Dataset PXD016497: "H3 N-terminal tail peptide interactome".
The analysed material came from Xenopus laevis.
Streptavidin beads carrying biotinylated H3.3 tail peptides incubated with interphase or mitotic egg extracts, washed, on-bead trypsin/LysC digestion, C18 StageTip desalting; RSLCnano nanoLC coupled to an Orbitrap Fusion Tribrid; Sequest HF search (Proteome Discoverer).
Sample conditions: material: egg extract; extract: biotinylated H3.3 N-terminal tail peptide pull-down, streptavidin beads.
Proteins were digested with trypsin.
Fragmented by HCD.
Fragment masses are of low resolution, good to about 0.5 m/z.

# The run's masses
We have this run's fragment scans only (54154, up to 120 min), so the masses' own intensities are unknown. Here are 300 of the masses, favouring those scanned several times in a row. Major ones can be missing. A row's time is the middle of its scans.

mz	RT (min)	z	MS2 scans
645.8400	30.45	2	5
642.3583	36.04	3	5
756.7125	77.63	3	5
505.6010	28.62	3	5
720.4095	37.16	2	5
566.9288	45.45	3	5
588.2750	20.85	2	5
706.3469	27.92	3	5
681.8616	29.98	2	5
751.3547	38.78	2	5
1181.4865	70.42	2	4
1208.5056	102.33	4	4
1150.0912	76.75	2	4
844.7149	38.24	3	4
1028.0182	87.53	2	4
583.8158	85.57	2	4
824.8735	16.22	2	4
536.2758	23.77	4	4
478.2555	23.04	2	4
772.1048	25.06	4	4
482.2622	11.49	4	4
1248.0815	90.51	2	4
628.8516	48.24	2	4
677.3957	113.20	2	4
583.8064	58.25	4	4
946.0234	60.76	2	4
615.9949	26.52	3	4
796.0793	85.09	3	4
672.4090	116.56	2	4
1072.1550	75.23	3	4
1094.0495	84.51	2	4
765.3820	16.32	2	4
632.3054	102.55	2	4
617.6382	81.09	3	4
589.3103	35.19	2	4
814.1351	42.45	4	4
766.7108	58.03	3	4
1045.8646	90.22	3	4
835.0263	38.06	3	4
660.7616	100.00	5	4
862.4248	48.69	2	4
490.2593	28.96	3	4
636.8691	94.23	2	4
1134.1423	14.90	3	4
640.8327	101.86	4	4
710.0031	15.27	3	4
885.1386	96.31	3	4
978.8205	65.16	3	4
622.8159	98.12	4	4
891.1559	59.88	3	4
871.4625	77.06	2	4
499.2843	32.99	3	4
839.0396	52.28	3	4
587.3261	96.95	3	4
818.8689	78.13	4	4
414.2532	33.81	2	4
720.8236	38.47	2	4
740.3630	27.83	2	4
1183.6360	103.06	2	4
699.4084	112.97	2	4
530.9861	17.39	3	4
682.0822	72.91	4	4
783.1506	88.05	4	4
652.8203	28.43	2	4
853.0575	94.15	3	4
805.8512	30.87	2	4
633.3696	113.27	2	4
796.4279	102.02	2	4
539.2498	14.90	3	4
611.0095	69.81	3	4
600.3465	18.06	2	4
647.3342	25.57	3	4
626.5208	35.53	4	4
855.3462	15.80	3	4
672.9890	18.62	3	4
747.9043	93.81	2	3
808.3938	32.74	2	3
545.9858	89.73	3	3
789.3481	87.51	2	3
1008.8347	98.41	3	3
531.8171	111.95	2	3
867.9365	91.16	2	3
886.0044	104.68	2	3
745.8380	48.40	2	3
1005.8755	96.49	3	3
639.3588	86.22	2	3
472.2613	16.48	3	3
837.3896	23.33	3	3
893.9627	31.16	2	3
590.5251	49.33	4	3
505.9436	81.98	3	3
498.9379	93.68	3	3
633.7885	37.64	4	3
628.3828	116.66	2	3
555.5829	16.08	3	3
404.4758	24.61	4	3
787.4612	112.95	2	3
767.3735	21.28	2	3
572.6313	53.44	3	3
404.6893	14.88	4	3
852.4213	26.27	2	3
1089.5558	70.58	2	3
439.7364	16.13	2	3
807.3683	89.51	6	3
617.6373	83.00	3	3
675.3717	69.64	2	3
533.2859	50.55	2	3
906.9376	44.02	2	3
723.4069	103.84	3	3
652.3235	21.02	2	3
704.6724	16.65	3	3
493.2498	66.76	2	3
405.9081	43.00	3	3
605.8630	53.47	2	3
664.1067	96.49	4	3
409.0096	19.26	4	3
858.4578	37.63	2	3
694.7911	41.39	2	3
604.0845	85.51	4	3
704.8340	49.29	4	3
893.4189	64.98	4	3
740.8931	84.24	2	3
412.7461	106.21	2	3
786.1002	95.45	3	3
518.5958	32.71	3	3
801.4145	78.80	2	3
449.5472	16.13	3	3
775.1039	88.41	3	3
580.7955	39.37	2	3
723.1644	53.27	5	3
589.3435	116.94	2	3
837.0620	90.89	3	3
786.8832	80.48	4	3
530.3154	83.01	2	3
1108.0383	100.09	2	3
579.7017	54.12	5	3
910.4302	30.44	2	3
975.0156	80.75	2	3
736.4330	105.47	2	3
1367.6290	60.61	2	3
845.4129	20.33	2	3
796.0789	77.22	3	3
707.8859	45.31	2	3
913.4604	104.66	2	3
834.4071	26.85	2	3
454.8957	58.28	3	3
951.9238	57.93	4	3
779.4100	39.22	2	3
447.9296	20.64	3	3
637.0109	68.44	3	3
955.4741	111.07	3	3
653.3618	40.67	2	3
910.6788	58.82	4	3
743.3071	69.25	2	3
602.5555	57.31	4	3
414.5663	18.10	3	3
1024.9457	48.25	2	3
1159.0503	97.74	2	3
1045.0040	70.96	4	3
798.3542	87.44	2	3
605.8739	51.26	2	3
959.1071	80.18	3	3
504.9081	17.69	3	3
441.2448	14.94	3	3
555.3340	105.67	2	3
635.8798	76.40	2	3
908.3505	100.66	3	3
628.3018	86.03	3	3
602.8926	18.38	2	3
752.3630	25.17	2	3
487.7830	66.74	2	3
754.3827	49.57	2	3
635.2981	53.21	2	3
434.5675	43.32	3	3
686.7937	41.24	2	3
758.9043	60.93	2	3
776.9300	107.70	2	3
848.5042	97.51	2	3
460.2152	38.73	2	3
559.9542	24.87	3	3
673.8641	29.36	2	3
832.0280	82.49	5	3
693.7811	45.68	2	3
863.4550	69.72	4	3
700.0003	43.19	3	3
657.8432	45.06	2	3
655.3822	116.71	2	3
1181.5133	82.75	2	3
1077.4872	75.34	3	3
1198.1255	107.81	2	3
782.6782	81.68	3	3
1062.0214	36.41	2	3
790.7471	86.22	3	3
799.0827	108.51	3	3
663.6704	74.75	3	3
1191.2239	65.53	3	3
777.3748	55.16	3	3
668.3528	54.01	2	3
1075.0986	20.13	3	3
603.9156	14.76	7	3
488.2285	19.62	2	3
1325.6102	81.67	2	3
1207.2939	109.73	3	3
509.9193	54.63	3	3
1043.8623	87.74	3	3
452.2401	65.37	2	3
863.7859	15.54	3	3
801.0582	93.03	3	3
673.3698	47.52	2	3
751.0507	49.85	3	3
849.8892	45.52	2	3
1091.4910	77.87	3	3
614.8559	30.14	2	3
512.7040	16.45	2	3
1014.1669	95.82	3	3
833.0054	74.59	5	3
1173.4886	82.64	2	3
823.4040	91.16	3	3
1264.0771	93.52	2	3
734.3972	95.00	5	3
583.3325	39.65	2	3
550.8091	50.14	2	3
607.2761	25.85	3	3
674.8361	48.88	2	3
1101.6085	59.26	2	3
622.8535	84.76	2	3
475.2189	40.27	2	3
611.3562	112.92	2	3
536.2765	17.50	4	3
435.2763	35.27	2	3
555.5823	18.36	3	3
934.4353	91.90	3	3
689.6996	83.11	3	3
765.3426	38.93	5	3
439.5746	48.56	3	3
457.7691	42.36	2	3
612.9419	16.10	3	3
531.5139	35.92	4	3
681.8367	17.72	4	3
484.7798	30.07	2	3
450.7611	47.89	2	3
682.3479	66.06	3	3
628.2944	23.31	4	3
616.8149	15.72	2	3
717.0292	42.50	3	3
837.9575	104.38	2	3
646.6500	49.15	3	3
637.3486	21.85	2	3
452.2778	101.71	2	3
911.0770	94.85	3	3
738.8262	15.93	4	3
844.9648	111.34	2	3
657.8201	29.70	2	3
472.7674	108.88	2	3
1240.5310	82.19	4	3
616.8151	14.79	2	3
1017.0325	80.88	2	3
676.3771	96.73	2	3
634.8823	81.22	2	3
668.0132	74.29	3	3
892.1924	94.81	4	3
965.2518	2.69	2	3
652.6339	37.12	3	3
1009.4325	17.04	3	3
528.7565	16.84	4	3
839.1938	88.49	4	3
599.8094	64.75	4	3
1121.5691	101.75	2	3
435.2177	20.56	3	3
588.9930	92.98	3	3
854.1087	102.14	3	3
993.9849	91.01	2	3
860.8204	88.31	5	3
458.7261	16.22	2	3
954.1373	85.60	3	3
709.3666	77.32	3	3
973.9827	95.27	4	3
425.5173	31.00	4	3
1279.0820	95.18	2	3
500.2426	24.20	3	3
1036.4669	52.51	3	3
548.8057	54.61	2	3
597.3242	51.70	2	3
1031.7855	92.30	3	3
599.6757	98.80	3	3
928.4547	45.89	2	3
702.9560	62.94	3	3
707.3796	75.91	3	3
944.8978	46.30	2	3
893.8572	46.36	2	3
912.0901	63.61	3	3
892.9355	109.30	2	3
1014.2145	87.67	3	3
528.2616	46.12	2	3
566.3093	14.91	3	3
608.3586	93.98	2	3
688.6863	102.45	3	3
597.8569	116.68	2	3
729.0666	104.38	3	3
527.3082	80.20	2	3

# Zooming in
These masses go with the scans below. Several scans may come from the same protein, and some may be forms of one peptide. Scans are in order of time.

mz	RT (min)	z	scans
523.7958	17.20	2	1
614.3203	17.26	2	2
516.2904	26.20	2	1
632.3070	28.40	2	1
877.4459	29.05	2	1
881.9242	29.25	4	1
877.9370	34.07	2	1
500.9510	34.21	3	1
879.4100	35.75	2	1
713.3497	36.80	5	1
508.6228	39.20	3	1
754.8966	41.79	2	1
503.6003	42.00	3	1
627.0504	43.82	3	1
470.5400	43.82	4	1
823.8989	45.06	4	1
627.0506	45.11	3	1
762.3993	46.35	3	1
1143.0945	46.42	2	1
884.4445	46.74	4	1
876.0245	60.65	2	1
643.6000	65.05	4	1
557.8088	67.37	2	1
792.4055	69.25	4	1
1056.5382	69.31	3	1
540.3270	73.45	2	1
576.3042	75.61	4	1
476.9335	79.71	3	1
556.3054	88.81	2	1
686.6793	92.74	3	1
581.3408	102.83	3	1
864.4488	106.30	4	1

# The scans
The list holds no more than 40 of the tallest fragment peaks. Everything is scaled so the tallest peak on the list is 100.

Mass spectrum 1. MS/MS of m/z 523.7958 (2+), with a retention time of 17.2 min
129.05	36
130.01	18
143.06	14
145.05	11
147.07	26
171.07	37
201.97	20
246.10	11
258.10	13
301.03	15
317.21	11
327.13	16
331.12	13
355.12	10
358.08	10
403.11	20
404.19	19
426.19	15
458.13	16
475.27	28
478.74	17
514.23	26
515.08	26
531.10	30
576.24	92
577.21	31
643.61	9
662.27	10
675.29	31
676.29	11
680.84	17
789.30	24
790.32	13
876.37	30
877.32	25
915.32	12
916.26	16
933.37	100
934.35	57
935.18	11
Rank 1: IGSNVTASAVK (firm)
Source protein: YTH domain-containing family protein (ythdf1.S, A0A974BTF5)
Peak labels: 147.07 = y1; 246.10 = y2; 317.21 = y3; 404.19 = y4; 475.27 = y5; 576.24 = y6; 675.29 = y7; 789.30 = y8; 876.37 = y9; 933.37 = y10; 171.07 = b2; 258.10 = b3; 129.05 = y1-H2O; 355.12 = b4-NH3; 143.06 = a2; 458.13 = y5-NH3 or y10-H2O 2+; 577.21 = y6 M+1; 676.29 = y7 M+1; 790.32 = y8 M+1; 934.35 = y10 M+1

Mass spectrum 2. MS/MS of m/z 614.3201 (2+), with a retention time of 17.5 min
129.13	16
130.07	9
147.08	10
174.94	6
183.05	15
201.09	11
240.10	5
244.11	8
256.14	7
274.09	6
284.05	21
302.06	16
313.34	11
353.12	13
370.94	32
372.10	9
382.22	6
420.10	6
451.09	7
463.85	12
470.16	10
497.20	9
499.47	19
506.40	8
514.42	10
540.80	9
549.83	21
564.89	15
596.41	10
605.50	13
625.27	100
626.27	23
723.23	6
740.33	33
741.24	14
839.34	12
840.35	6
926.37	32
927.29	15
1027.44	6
Rank 1: [+42.0106]-SATSVDPQRPK (firm)
Source protein: YTH domain-containing family protein (ythdf1.S, A0A974BTF5)
Peak labels: 147.08 = y1; 244.11 = y2; 625.27 = y5; 313.34 = y5 2+; 740.33 = y6; 839.34 = y7; 420.10 = y7 2+; 926.37 = y8; 463.85 = y8 2+; 1027.44 = y9; 514.42 = y9 2+; 549.83 = y10 2+; 201.09 = b2; 302.06 = b3; 129.13 = y1-H2O; 382.22 = y3-H2O; 723.23 = y6-NH3; 183.05 = b2-H2O; 284.05 = b3-H2O; 470.16 = b5-H2O; 274.09 = a3; 370.94 = y6 2+ or b4-H2O; 605.50 = parent-H2O 2+; 626.27 = y5 M+1; 741.24 = y6 M+1; 840.35 = y7 M+1; 927.29 = y8 M+1

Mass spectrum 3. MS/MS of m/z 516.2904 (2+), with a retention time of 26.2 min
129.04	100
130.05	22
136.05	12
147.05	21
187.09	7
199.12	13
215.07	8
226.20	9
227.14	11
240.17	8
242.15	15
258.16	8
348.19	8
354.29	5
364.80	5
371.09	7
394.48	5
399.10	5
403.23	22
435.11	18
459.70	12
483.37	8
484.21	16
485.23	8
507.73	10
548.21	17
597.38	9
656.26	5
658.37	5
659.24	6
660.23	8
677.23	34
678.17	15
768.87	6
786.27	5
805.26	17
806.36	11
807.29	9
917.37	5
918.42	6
Rank 1: [+42.0106]-ALKEISSNK (firm)
Source protein: S-formylglutathione hydrolase (esd.L, Q642Q6)
Peak labels: 147.05 = y1; 348.19 = y3; 435.11 = y4; 548.21 = y5; 677.23 = y6; 805.26 = y7; 403.23 = y7 2+; 918.42 = y8; 459.70 = y8 2+; 227.14 = b2; 484.21 = b4; 597.38 = b5; 129.04 = y1-H2O; 659.24 = y6-H2O; 660.23 = y6-NH3; 199.12 = a2; 656.26 = a6; 678.17 = y6 M+1; 806.36 = y7 M+1

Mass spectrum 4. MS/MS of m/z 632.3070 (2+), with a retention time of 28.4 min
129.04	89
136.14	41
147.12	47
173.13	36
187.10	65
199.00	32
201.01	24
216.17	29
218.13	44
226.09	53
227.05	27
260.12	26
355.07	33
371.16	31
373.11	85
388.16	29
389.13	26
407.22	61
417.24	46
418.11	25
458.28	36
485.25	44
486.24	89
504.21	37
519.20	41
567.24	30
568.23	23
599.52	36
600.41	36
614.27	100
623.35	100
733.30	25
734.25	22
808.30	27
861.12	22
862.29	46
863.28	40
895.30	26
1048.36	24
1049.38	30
Rank 1: QSGEEDVTSLAK (firm)
Source protein: Transcription elongation factor (tcea1.L, Q91980)
Peak labels: 147.12 = y1; 218.13 = y2; 519.20 = y5; 733.30 = y7; 862.29 = y8; 1048.36 = y10; 216.17 = b2; 129.04 = y1-H2O; 201.01 = y2-NH3; 199.00 = b2-NH3; 623.35 = parent-H2O 2+

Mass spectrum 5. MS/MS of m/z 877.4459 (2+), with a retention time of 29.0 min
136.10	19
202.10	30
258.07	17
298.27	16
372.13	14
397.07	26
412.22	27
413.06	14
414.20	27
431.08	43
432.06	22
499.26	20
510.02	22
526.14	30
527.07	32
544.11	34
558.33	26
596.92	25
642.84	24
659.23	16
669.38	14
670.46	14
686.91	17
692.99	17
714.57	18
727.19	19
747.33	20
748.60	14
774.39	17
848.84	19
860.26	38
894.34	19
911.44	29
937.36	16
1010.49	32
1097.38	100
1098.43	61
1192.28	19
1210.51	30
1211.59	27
Rank 1: SNNDLISVQNGSLHQK (firm)
Source protein: YTH domain-containing family protein (ythdf1.S, A0A974BTF5)
Peak labels: 412.22 = y3; 669.38 = y6; 911.44 = y8; 1010.49 = y9; 1097.38 = y10; 1210.51 = y11; 202.10 = b2; 431.08 = b4; 544.11 = b5; 258.07 = y2-NH3; 894.34 = y8-NH3; 596.92 = y11-H2O 2+; 414.20 = b4-NH3; 526.14 = b5-H2O; 527.07 = b5-NH3; 727.19 = b7-NH3; 1098.43 = y10 M+1

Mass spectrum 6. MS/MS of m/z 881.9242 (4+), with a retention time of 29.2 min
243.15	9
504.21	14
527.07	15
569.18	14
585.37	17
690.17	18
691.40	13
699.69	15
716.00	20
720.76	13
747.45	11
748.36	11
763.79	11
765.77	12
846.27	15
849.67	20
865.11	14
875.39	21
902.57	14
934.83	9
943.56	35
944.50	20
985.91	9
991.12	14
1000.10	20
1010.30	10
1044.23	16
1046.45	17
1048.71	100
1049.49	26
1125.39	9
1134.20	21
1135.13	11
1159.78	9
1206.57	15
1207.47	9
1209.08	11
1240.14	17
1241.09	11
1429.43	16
Rank 1: NRNAAYGQGGGPDGNPLGGAQSHAAPGNESHPVLEK (good)
Source protein: a variant or close relative of YTH domain-containing family protein (ythdf1.S, A0A974BTF5)
Peak labels: 585.37 = y5; 1206.57 = y11; 943.56 = y19 2+; 1000.10 = y20 2+; 1048.71 = y21 2+; 699.69 = y21 3+; 1134.20 = y23 2+; 1240.14 = y25 2+; 846.27 = y26 3+; 865.11 = y27 3+; 690.17 = b6; 747.45 = b7; 875.39 = b8; 1046.45 = b11; 763.79 = b16 2+; 991.12 = y20-H2O 2+; 243.15 = a2; 1207.47 = y11 M+1

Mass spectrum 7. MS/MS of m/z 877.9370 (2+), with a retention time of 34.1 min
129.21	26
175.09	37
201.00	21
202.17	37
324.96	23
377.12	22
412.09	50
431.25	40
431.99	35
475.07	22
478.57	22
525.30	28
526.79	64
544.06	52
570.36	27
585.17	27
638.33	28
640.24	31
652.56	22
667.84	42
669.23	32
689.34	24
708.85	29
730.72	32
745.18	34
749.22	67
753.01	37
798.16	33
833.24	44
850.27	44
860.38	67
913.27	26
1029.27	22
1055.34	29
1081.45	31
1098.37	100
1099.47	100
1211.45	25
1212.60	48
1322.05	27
Relative to scan 5, this peptide measures about 0.98 Da heavier. Shared peaks include scan 5's b2, b4, b5, y3 and y6.
Rank 1: SNNDLISVQN[+0.9840]GSLHQK (fair); or SNNDLISVQ[+0.9840]NGSLHQK (speculative)
Source protein: YTH domain-containing family protein (ythdf1.S, A0A974BTF5)
Peak labels, taking the likeliest candidate: 412.09 = y3; 525.30 = y4; 669.23 = y6; 1098.37 = y10; 1211.45 = y11; 202.17 = b2; 431.25 = b4; 544.06 = b5; 640.24 = b6-NH3

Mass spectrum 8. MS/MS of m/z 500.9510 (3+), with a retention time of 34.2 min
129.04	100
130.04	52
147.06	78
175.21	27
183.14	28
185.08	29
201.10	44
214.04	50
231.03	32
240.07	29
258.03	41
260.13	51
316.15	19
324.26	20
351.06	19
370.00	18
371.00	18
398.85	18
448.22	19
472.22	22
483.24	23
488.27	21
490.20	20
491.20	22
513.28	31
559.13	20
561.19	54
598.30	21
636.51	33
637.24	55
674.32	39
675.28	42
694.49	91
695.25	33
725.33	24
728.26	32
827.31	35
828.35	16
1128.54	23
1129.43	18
Rank 1: LDSQRGAVIATELK (firm)
Source protein: Eukaryotic translation initiation factor 3 subunit D (eif3d, Q7ZTM9)
Peak labels: 147.06 = y1; 260.13 = y2; 490.20 = y4; 561.19 = y5; 674.32 = y6; 637.24 = y12 2+; 694.49 = y13 2+; 316.15 = b3; 728.26 = b7; 827.31 = b8; 129.04 = y1-H2O; 472.22 = y4-H2O; 201.10 = a2; 828.35 = b8 M+1

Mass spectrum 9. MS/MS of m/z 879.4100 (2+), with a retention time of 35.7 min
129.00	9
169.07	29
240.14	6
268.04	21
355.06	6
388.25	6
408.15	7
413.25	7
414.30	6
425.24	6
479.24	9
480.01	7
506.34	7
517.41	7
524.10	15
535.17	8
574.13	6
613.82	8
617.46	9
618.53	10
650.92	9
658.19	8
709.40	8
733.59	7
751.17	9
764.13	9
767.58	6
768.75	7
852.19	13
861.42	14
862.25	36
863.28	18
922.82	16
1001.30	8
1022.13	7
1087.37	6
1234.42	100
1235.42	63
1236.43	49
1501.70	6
Rank 1: AGQPAVPNSSGEEEVMR (good)
Source protein: GRIP1-associated protein 1 isoform X1 (gripap1.S, A0A8J1LPC8)
Peak labels: 1234.42 = y11; 617.46 = y11 2+; 1501.70 = y14; 751.17 = y14 2+; 129.00 = b2; 425.24 = b5; 524.10 = b6; 388.25 = y3-NH3; 658.19 = y12-H2O 2+; 240.14 = b3-NH3; 408.15 = b5-NH3; 506.34 = b6-H2O; 1235.42 = y11 M+1

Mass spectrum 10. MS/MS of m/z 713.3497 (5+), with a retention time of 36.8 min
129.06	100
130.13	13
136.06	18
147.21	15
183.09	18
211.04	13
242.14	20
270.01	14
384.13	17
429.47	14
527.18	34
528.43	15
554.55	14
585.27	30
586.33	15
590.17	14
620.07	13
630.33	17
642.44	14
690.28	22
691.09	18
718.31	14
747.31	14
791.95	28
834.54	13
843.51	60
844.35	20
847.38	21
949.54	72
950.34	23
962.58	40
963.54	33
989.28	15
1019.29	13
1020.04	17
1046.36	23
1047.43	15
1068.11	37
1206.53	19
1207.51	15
Rank 1: NRNAAYGQGGGPDGNPLGGVQPHAAPGNESHPVLEK (good)
Source protein: YTH domain-containing family protein (ythdf1.S, A0A974BTF5)
Peak labels: 585.27 = y5; 1206.53 = y11; 791.95 = y15 2+; 962.58 = y19 2+; 1019.29 = y20 2+; 527.18 = b5; 690.28 = b6; 747.31 = b7; 989.28 = b10; 1046.36 = b11; 129.06 = y1-H2O; 847.38 = a8; 586.33 = y5 M+1; 1047.43 = b11 M+1; 1207.51 = y11 M+1

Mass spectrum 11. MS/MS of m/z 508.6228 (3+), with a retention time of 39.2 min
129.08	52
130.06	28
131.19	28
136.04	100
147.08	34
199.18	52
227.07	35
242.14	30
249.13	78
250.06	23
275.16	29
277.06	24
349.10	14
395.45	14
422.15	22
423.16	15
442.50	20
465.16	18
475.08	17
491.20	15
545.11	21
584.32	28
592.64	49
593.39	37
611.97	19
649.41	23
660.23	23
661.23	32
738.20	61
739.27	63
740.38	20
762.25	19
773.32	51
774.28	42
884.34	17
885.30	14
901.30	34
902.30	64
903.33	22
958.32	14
Rank 1: LLLPEGIQRENNK (good)
Source protein: Activating signal cointegrator 1 complex subunit 3 (ascc3.L, A0A1L8G9L1)
Peak labels: 147.08 = y1; 131.19 = y2 2+; 660.23 = y5; 901.30 = y7; 958.32 = y8; 592.64 = y10 2+; 649.41 = y11 2+; 227.07 = b2; 129.08 = y1-H2O; 884.34 = y7-NH3; 199.18 = a2

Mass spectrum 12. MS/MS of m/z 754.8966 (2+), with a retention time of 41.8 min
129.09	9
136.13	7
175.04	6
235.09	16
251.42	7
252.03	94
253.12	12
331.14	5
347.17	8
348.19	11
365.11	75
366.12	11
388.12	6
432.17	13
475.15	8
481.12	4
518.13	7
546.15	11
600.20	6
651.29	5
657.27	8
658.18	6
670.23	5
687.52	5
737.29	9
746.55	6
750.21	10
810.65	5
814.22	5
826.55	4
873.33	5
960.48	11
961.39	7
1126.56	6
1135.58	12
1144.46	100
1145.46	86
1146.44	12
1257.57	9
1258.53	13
Rank 1: NHIPSPIGFASGPSK (firm)
Source protein: Eukaryotic translation initiation factor 4E nuclear import factor 1 S homeolog isoform X1 (eif4enif1.S, A0A8J1LRY4)
Peak labels: 331.14 = y3; 388.12 = y4; 475.15 = y5; 546.15 = y6; 750.21 = y8; 432.17 = y9 2+; 960.48 = y10; 481.12 = y10 2+; 1144.46 = y12; 1257.57 = y13; 252.03 = b2; 365.11 = b3; 129.09 = y1-H2O; 1126.56 = y12-H2O; 235.09 = b2-NH3; 348.19 = b3-NH3; 1258.53 = b13-NH3; 347.17 = b3-H2O or y7 2+; 366.12 = b3 M+1; 961.39 = y10 M+1; 1145.46 = y12 M+1

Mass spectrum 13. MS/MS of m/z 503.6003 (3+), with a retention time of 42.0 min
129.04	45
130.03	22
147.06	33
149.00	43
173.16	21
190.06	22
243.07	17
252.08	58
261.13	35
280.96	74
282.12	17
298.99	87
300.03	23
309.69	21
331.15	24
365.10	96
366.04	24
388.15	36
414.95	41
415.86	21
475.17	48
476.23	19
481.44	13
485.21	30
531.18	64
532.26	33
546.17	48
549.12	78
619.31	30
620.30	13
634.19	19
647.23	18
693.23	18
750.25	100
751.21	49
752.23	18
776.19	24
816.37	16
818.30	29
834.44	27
Same neutral mass as scan 12, at another charge and at about the same time. The peaks in common include scan 12's b2, b3, y3, y4, y5, y6 and y8.
Rank 1: NHIPSPIGFASGPSK (firm)
Source protein: Eukaryotic translation initiation factor 4E nuclear import factor 1 S homeolog isoform X1 (eif4enif1.S, A0A8J1LRY4)
Peak labels: 147.06 = y1; 331.15 = y3; 388.15 = y4; 475.17 = y5; 546.17 = y6; 693.23 = y7; 750.25 = y8; 252.08 = b2; 365.10 = b3; 549.12 = b5; 816.37 = b8; 129.04 = y1-H2O; 531.18 = b5-H2O; 366.04 = b3 M+1; 476.23 = y5 M+1; 751.21 = y8 M+1

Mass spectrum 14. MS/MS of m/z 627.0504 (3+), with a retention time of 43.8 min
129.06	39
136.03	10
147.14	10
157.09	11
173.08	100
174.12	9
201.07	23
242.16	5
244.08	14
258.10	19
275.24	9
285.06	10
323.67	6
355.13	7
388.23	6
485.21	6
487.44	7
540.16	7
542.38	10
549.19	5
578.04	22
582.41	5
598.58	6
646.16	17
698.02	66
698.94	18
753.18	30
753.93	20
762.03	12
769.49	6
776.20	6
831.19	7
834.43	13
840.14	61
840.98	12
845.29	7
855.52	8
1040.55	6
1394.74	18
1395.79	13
Rank 1: TVGVQPAADGKGVIVVLKK (firm)
Source protein: Large ribosomal subunit protein eL28 (rpl28.S, Q66KV6)
Peak labels: 147.14 = y1; 275.24 = y2; 388.23 = y3; 487.44 = y4; 244.08 = y4 2+; 855.52 = y8; 1040.55 = y10; 1394.74 = y14; 698.02 = y14 2+; 762.03 = y15 2+; 840.14 = y17 2+; 201.07 = b2; 258.10 = b3; 485.21 = b5; 129.06 = y1-H2O; 753.18 = y15-H2O 2+; 831.19 = y17-H2O 2+; 173.08 = a2; 1395.79 = y14 M+1

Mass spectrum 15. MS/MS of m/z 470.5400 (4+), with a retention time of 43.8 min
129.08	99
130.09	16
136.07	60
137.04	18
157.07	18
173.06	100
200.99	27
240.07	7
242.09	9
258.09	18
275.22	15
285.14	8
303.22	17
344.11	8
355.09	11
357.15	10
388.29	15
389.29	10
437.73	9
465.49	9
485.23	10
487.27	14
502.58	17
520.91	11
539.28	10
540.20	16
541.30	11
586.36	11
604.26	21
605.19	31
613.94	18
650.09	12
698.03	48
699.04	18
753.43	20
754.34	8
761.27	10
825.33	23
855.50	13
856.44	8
Same neutral mass as scan 14, at another charge and at about the same time. Shared peaks include scan 14's b2, b3, b5, y2, y3, y4, y8 and y14 2+.
Rank 1: TVGVQPAADGKGVIVVLKK (firm)
Source protein: Large ribosomal subunit protein eL28 (rpl28.S, Q66KV6)
Peak labels: 275.22 = y2; 388.29 = y3; 487.27 = y4; 586.36 = y5; 855.50 = y8; 520.91 = y10 2+; 613.94 = y12 2+; 698.03 = y14 2+; 200.99 = b2; 258.09 = b3; 357.15 = b4; 485.23 = b5; 129.08 = y1-H2O; 240.07 = b3-H2O; 173.06 = a2; 856.44 = y8 M+1

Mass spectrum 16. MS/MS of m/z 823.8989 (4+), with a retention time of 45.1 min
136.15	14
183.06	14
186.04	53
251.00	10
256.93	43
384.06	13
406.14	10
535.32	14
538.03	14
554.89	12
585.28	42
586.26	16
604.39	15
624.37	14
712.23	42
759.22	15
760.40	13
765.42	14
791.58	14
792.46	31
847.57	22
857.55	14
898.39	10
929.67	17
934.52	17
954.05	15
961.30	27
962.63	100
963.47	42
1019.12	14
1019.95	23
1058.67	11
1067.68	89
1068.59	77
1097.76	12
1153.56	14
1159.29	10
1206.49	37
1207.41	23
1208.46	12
Relative to scan 10, the neutral mass is about 270.15 Da lighter. The peaks in common include that scan's y5, y11, y19 2+ and y20 2+. Moved by the same mass: that scan's b5 to 256.93 (b3 here).
Rank 1: NAAYGQGGGPDGNPLGGVQPHAAPGNESHPVLEK (good)
Source protein: YTH domain-containing family protein (ythdf1.S, A0A974BTF5)
Peak labels: 585.28 = y5; 1206.49 = y11; 962.63 = y19 2+; 1019.12 = y20 2+; 1067.68 = y21 2+; 712.23 = y21 3+; 1153.56 = y23 2+; 186.04 = b2; 256.93 = b3; 1159.29 = b13; 1058.67 = y21-H2O 2+; 759.22 = b9-NH3; 136.15 = immonium Y; 586.26 = y5 M+1; 1207.41 = y11 M+1

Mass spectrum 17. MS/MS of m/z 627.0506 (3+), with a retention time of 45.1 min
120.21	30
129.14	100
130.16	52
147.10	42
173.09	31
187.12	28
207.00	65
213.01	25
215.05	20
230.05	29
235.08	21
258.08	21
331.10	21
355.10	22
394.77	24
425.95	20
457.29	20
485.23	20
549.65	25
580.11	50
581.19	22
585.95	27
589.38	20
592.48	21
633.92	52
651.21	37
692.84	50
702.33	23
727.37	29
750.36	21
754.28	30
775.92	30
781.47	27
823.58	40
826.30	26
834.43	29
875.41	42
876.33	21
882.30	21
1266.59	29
Rank 1: KTVGVQPAADGKGVIVVLK (firm)
Source protein: Large ribosomal subunit protein eL28 (rpl28.S, Q66KV6)
Peak labels: 147.10 = y1; 727.37 = y7; 549.65 = y11 2+; 1266.59 = y13; 633.92 = y13 2+; 775.92 = y16 2+; 230.05 = b2; 485.23 = b5; 781.47 = b8; 129.14 = y1-H2O; 213.01 = b2-NH3; 834.43 = b9-H2O; 702.33 = b15-H2O 2+; 457.29 = y9 2+ or a5

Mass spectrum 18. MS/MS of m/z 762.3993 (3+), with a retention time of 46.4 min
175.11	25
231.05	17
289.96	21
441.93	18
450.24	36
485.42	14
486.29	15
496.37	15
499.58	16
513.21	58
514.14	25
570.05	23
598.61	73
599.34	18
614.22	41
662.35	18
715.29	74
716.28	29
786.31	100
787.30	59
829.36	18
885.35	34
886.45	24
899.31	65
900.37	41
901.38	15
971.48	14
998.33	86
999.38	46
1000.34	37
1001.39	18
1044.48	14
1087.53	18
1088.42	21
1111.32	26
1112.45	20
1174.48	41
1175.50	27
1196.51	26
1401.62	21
Rank 1: VNRNQESAVLSSDVATTPLQR (firm)
Source protein: Eukaryotic translation initiation factor 4E nuclear import factor 1 S homeolog isoform X1 (eif4enif1.S, A0A8J1LRY4)
Peak labels: 175.11 = y1; 513.21 = y4; 614.22 = y5; 715.29 = y6; 786.31 = y7; 885.35 = y8; 1087.53 = y10; 1174.48 = y11; 899.31 = b8; 450.24 = b8 2+; 998.33 = b9; 499.58 = b9 2+; 1111.32 = b10; 514.14 = y4 M+1; 716.28 = y6 M+1; 787.30 = y7 M+1; 886.45 = y8 M+1; 900.37 = b8 M+1; 999.38 = b9 M+1; 1112.45 = b10 M+1; 1175.50 = y11 M+1

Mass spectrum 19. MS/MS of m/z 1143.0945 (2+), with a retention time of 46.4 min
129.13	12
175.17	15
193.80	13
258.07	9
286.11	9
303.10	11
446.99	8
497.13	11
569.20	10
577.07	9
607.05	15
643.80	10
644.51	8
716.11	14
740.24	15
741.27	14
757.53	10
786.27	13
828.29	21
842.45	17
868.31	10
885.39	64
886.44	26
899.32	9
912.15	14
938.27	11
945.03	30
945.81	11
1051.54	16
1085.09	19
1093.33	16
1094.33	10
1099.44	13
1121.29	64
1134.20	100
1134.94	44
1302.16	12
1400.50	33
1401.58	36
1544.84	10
The same neutral mass as scan 18, at another charge and at about the same time. Recurring here: scan 18's b8, y1, y7 and y8.
Rank 1: VNRNQESAVLSSDVATTPLQR (firm)
Source protein: Eukaryotic translation initiation factor 4E nuclear import factor 1 S homeolog isoform X1 (eif4enif1.S, A0A8J1LRY4)
Peak labels: 175.17 = y1; 303.10 = y2; 786.27 = y7; 885.39 = y8; 644.51 = y12 2+; 1544.84 = y15; 828.29 = b7; 899.32 = b8; 1400.50 = b13; 286.11 = y2-NH3; 868.31 = y8-NH3; 1093.33 = b10-H2O or y20 2+; 1134.20 = parent-H2O 2+; 1134.94 = parent-NH3 2+; 886.44 = y8 M+1

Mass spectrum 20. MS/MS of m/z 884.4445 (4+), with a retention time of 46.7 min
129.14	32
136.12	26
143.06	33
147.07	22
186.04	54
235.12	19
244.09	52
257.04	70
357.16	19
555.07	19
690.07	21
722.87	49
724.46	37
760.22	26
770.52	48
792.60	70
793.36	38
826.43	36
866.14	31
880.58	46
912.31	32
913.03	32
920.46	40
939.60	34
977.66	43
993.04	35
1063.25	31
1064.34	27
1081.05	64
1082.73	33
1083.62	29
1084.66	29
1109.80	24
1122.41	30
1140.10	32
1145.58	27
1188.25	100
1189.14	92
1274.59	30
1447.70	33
Rank 1: NAAYGQGGGPDGNPLGGVQPHAAPGNESHPVLEKLK selected as M+1 (good)
Source protein: YTH domain-containing family protein (ythdf1.S, A0A974BTF5)
Peak labels: 147.07 = y1; 826.43 = y7; 1447.70 = y13; 724.46 = y13 2+; 1140.10 = y22 2+; 1188.25 = y23 2+; 792.60 = y23 3+; 920.46 = y27 3+; 186.04 = b2; 257.04 = b3; 129.14 = y1-H2O or b3 2+; 760.22 = y22 3+ or y14 2+; 136.12 = immonium Y

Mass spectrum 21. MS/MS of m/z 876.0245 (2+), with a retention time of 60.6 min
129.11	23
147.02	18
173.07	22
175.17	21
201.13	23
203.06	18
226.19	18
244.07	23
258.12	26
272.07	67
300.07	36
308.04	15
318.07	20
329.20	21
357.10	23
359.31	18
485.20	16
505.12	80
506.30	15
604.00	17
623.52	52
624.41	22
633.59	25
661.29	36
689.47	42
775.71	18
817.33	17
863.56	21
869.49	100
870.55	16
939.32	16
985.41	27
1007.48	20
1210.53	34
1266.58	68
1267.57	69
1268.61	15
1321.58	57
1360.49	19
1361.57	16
Against scan 14, the neutral mass is about 128.09 Da lighter. Shared peaks include that scan's b2, b3, b5 and y1. Shifted by that mass: scan 14's y4 to 359.31 (y3 here), y14 to 1266.58 (y13 here).
Rank 1: TVGVQPAADGKGVIVVLK (good)
Source protein: Large ribosomal subunit protein eL28 (rpl28.S, Q66KV6)
Peak labels: 147.02 = y1; 359.31 = y3; 1266.58 = y13; 201.13 = b2; 258.12 = b3; 357.10 = b4; 485.20 = b5; 129.11 = y1-H2O; 1007.48 = b11-NH3; 173.07 = a2; 329.20 = a4

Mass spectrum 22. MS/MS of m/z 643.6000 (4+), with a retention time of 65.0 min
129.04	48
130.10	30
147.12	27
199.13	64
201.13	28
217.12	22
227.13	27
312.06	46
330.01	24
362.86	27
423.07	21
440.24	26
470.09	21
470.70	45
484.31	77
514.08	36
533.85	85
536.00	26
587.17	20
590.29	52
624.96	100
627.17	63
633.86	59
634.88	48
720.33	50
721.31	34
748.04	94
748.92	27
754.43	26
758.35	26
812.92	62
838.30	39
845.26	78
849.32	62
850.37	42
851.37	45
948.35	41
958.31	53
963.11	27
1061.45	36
Rank 1: LRESTHSGVVLSVEEVEAGFKGLK (firm)
Source protein: Eukaryotic translation initiation factor 4E nuclear import factor 1 S homeolog isoform X1 (eif4enif1.S, A0A8J1LRY4)
Peak labels: 147.12 = y1; 720.33 = y7; 849.32 = y8; 948.35 = y9; 587.17 = b5; 362.86 = b6 2+; 484.31 = b9 2+; 533.85 = b10 2+; 590.29 = b11 2+; 633.86 = b12 2+; 423.07 = b12 3+; 748.04 = b14 2+; 812.92 = b15 2+; 129.04 = y1-H2O; 536.00 = b15-H2O 3+ or y15 3+; 850.37 = y8 M+1

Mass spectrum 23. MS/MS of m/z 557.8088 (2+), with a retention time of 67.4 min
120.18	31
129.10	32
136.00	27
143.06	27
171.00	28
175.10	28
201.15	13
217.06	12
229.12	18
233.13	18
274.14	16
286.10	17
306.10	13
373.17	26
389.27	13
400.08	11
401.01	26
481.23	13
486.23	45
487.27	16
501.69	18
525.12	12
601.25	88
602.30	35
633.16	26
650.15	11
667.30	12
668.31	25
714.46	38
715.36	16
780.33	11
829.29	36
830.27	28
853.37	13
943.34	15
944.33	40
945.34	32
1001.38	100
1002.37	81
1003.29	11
Rank 1: LGDDIDLVVR (firm)
Source protein: Eukaryotic translation initiation factor 3 subunit D (eif3d, Q7ZTM9)
Peak labels: 175.10 = y1; 274.14 = y2; 373.17 = y3; 486.23 = y4; 601.25 = y5; 714.46 = y6; 829.29 = y7; 944.33 = y8; 1001.38 = y9; 171.00 = b2; 286.10 = b3; 401.01 = b4; 143.06 = a2; 487.27 = y4 M+1; 602.30 = y5 M+1; 715.36 = y6 M+1; 1002.37 = y9 M+1

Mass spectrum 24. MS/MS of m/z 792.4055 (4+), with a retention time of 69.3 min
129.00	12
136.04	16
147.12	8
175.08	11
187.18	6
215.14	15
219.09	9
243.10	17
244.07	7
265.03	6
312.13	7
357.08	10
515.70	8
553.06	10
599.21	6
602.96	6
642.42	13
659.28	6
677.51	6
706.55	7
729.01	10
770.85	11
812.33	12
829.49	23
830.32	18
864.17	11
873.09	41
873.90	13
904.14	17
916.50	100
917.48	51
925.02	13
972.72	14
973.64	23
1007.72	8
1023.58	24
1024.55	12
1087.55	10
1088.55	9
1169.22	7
Rank 1: IETTNGLTYQTISSGSTESRPLLYIEHR (firm)
Source protein: LOC100049094 protein (tcf25.L, A3KMT4)
Peak labels: 175.08 = y1; 312.13 = y2; 642.42 = y10 2+; 829.49 = y14 2+; 873.09 = y15 2+; 916.50 = y16 2+; 1023.58 = y18 2+; 1087.55 = y19 2+; 243.10 = b2; 599.21 = b6-NH3; 215.14 = a2; 812.33 = b8-H2O or y6-H2O; 830.32 = y6 or b8; 136.04 = immonium Y

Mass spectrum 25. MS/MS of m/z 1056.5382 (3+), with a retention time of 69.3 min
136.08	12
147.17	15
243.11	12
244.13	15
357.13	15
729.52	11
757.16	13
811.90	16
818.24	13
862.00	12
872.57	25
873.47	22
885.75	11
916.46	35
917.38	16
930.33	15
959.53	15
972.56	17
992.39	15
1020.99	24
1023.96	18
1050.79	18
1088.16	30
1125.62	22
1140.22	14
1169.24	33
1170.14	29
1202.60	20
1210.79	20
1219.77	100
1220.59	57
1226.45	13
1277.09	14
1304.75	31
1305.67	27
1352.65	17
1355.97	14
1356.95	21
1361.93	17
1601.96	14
Rank 1: IETTNGLTYQTISSGSTESRPLLYIEHR selected as M+1 (good)
Source protein: LOC100049094 protein (tcf25.L, A3KMT4)
Peak labels: 916.46 = y16 2+; 1023.96 = y18 2+; 1219.77 = y21 2+; 1304.75 = y23 2+; 1361.93 = y24 2+; 243.11 = b2; 729.52 = b7; 1210.79 = y21-H2O 2+; 1352.65 = y24-H2O 2+; 1169.24 = y20 2+ or b22 2+; 136.08 = immonium Y

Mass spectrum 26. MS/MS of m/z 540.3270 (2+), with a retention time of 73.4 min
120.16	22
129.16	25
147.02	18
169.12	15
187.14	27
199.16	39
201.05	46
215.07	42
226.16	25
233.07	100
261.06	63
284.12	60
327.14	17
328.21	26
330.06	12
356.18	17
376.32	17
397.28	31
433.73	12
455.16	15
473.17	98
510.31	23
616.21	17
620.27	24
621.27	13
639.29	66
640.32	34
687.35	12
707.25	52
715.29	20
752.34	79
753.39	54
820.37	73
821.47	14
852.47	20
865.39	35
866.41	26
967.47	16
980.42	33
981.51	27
Rank 1: VDILEILHK (firm)
Source protein: Eukaryotic translation initiation factor 4E nuclear import factor 1 S homeolog isoform X1 (eif4enif1.S, A0A8J1LRY4)
Peak labels: 147.02 = y1; 284.12 = y2; 397.28 = y3; 510.31 = y4; 639.29 = y5; 752.34 = y6; 865.39 = y7; 433.73 = y7 2+; 980.42 = y8; 215.07 = b2; 328.21 = b3; 129.16 = y1-H2O; 187.14 = a2; 640.32 = y5 M+1; 981.51 = y8 M+1

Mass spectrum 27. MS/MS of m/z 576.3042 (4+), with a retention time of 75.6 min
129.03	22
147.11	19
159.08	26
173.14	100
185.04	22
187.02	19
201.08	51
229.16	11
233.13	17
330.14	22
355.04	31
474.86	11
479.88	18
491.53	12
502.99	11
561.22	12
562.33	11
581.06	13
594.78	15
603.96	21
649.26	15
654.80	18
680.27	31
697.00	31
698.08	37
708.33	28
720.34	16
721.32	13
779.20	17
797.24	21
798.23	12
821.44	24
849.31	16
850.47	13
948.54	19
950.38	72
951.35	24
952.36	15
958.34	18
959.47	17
Relative to scan 22, this peptide measures about 269.18 Da lighter. The peaks in common include scan 22's y1, y7, y8 and y9.
Rank 1: ESTHSGVVLSVEEVEAGFKGLK (good)
Source protein: Eukaryotic translation initiation factor 4E nuclear import factor 1 S homeolog isoform X1 (eif4enif1.S, A0A8J1LRY4)
Peak labels: 147.11 = y1; 159.08 = y3 2+; 649.26 = y6; 720.34 = y7; 849.31 = y8; 948.54 = y9; 474.86 = y9 2+; 603.96 = y11 2+; 697.00 = y13 2+; 698.08 = b7; 797.24 = b8; 129.03 = y1-H2O; 680.27 = b7-H2O; 798.23 = b8 M+1

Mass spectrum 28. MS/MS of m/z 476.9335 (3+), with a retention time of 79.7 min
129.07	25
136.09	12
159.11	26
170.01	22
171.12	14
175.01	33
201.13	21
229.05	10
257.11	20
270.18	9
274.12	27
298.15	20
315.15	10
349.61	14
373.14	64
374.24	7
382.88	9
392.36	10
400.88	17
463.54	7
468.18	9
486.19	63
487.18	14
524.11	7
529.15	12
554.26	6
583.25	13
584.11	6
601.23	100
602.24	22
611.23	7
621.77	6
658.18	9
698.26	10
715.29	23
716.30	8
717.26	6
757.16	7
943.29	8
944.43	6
Against scan 23, the neutral mass is about 314.18 Da heavier. Recurring here: that scan's y1, y2, y3, y4 and y5. Moved by the same mass: scan 23's b4 to 715.29 (b6 here).
Rank 1: WKLGDDIDLVVR (firm)
Source protein: Eukaryotic translation initiation factor 3 subunit D (eif3d, Q7ZTM9)
Peak labels: 175.01 = y1; 274.12 = y2; 373.14 = y3; 486.19 = y4; 601.23 = y5; 621.77 = y11 2+; 315.15 = b2; 715.29 = b6; 943.29 = b8; 529.15 = b9 2+; 257.11 = y2-NH3; 298.15 = b2-NH3; 698.26 = b6-NH3; 468.18 = b4-NH3 or y4-H2O; 583.25 = y5-H2O or b5-NH3; 374.24 = y3 M+1; 487.18 = y4 M+1; 602.24 = y5 M+1; 716.30 = b6 M+1

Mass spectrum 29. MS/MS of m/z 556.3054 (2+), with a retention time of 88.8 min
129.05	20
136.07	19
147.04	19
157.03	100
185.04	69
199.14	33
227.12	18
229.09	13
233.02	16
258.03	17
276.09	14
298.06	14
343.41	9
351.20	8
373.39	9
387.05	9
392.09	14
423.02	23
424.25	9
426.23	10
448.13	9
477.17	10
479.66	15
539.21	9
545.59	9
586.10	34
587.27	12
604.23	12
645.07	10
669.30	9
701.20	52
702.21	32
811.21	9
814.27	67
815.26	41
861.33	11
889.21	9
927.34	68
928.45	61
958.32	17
Rank 1: ALLLDYFEK (firm)
Source protein: ATP-dependent DNA helicase Q4 (rts, B1WBC8)
Peak labels: 147.04 = y1; 276.09 = y2; 423.02 = y3; 586.10 = y4; 701.20 = y5; 351.20 = y5 2+; 814.27 = y6; 927.34 = y7; 185.04 = b2; 298.06 = b3; 129.05 = y1-H2O; 258.03 = y2-H2O; 157.03 = a2; 136.07 = immonium Y; 587.27 = y4 M+1; 815.26 = y6 M+1

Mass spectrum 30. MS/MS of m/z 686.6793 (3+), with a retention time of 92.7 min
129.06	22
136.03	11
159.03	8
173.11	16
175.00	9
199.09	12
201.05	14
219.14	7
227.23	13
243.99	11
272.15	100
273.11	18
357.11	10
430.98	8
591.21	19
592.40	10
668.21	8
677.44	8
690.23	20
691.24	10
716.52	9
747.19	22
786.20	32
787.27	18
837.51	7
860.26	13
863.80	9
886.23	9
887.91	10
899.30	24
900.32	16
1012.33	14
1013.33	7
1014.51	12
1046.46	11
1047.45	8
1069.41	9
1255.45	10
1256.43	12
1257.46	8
Rank 1: RLGDDGGDILGEGLVGFDPR (firm)
Source protein: Activating signal cointegrator 1 complex subunit 3 (ascc3.L, A0A1L8G9L1)
Peak labels: 175.00 = y1; 272.15 = y2; 591.21 = y5; 690.23 = y6; 860.26 = y8; 1046.46 = y10; 136.03 = b2 2+; 786.20 = b8; 899.30 = b9; 1012.33 = b10; 1069.41 = b11; 1255.45 = b13; 129.06 = a1; 592.40 = y5 M+1; 691.24 = y6 M+1; 787.27 = b8 M+1; 900.32 = b9 M+1; 1013.33 = b10 M+1; 1047.45 = y10 M+1

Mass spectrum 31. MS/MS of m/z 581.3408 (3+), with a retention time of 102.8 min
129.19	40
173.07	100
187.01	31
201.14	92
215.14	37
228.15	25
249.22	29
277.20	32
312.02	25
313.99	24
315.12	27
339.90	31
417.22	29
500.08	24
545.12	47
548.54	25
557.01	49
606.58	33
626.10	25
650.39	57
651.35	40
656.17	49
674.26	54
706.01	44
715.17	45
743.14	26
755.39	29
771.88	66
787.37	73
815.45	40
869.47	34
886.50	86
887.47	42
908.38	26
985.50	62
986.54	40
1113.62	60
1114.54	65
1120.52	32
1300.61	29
Rank 1: LSLESVQVVLEELRK (firm)
Source protein: Vacuolar protein-sorting-associated protein 25 (vps25, Q6AX45)
Peak labels: 545.12 = y4; 674.26 = y5; 787.37 = y6; 886.50 = y7; 985.50 = y8; 1113.62 = y9; 557.01 = y9 2+; 606.58 = y10 2+; 650.39 = y11 2+; 715.17 = y12 2+; 771.88 = y13 2+; 815.45 = y14 2+; 201.14 = b2; 313.99 = b3; 315.12 = b6 2+; 173.07 = a2; 887.47 = y7 M+1; 986.54 = y8 M+1

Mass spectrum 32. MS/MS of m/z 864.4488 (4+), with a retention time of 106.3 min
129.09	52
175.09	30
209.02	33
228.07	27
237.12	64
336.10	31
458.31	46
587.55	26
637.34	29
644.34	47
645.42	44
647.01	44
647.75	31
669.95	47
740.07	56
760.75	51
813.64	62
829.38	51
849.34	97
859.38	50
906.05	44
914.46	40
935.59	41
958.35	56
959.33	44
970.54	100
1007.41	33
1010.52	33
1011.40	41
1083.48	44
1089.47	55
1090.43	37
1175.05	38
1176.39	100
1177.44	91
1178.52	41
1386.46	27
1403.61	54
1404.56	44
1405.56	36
Rank 1: HVVLGTQQFKPNEFANQINLSMENAWGILR (firm)
Source protein: Eukaryotic translation initiation factor 3 subunit D (eif3d, Q7ZTM9)
Peak labels: 175.09 = y1; 458.31 = y4; 644.34 = y5; 829.38 = y7; 958.35 = y8; 1089.47 = y9; 1176.39 = y10; 1403.61 = y12; 237.12 = b2; 336.10 = b3; 1010.52 = b9; 740.07 = b13 2+; 813.64 = b14 2+; 849.34 = b15 2+; 906.05 = b16 2+; 647.01 = b17 3+; 1083.48 = b19 2+; 1386.46 = y12-NH3; 209.02 = a2; 959.33 = y8 M+1; 1090.43 = y9 M+1; 1177.44 = y10 M+1; 1404.56 = y12 M+1

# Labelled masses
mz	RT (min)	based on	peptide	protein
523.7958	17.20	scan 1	IGSNVTASAVK	ythdf1.S
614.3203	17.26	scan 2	[+42.0106]-SATSVDPQRPK	ythdf1.S
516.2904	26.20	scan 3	[+42.0106]-ALKEISSNK	esd.L
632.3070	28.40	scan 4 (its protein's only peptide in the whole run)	QSGEEDVTSLAK	tcea1.L (rests on one peptide)
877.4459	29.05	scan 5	SNNDLISVQNGSLHQK	ythdf1.S
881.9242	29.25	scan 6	NRNAAYGQGGGPDGNPLGGAQSHAAPGNESHPVLEK	a variant or close relative of ythdf1.S
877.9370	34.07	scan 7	SNNDLISVQN[+0.9840]GSLHQK (site uncertain)	ythdf1.S
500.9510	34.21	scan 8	LDSQRGAVIATELK	eif3d
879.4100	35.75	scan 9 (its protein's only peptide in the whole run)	AGQPAVPNSSGEEEVMR	gripap1.S (rests on one peptide)
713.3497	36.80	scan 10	NRNAAYGQGGGPDGNPLGGVQPHAAPGNESHPVLEK	ythdf1.S
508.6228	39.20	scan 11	LLLPEGIQRENNK	ascc3.L
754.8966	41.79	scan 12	NHIPSPIGFASGPSK	eif4enif1.S
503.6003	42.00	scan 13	NHIPSPIGFASGPSK	eif4enif1.S
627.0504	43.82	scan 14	TVGVQPAADGKGVIVVLKK	rpl28.S
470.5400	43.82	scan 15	TVGVQPAADGKGVIVVLKK	rpl28.S
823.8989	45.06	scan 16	NAAYGQGGGPDGNPLGGVQPHAAPGNESHPVLEK	ythdf1.S
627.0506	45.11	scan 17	KTVGVQPAADGKGVIVVLK	rpl28.S
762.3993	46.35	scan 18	VNRNQESAVLSSDVATTPLQR	eif4enif1.S
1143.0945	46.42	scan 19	VNRNQESAVLSSDVATTPLQR	eif4enif1.S
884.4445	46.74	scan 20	NAAYGQGGGPDGNPLGGVQPHAAPGNESHPVLEKLK selected as M+1	ythdf1.S
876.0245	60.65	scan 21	TVGVQPAADGKGVIVVLK	rpl28.S
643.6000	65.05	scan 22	LRESTHSGVVLSVEEVEAGFKGLK	eif4enif1.S
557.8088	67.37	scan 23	LGDDIDLVVR	eif3d
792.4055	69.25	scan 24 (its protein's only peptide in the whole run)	IETTNGLTYQTISSGSTESRPLLYIEHR	tcf25.L (rests on one peptide)
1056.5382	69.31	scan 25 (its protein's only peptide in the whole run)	IETTNGLTYQTISSGSTESRPLLYIEHR selected as M+1	tcf25.L (rests on one peptide)
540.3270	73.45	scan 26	VDILEILHK	eif4enif1.S
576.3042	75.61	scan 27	ESTHSGVVLSVEEVEAGFKGLK	eif4enif1.S
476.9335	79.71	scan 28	WKLGDDIDLVVR	eif3d
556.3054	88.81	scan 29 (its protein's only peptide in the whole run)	ALLLDYFEK	rts (rests on one peptide)
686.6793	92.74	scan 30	RLGDDGGDILGEGLVGFDPR	ascc3.L
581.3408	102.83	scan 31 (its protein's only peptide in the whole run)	LSLESVQVVLEELRK	vps25 (rests on one peptide)
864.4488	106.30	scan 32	HVVLGTQQFKPNEFANQINLSMENAWGILR	eif3d

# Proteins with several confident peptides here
- Scans 1, 2, 5, 6, 7, 10, 16 and 20: 7 peptides of YTH domain-containing family protein (ythdf1.S, A0A974BTF5) or of its close relatives.
- Scans 8, 23, 28 and 32: 4 peptides of Eukaryotic translation initiation factor 3 subunit D (eif3d, Q7ZTM9). These scans cover residues 366-377, 416-429 and 466-495 of its 550 residues.
- Scans 11 and 30: 2 peptides of Activating signal cointegrator 1 complex subunit 3 (ascc3.L, A0A1L8G9L1). These scans cover residues 357-376 and 429-441 of its 2204 residues.
- Scans 12, 13, 18, 19, 22, 26 and 27: 5 peptides of Eukaryotic translation initiation factor 4E nuclear import factor 1 S homeolog isoform X1 (eif4enif1.S, A0A8J1LRY4). These scans cover residues 420-428, 447-470, 527-547 and 603-617 of its 983 residues.
- Scans 14, 15, 17 and 21: 3 peptides of Large ribosomal subunit protein eL28 (rpl28.S, Q66KV6). These scans cover residues 47-66 of its 137 residues.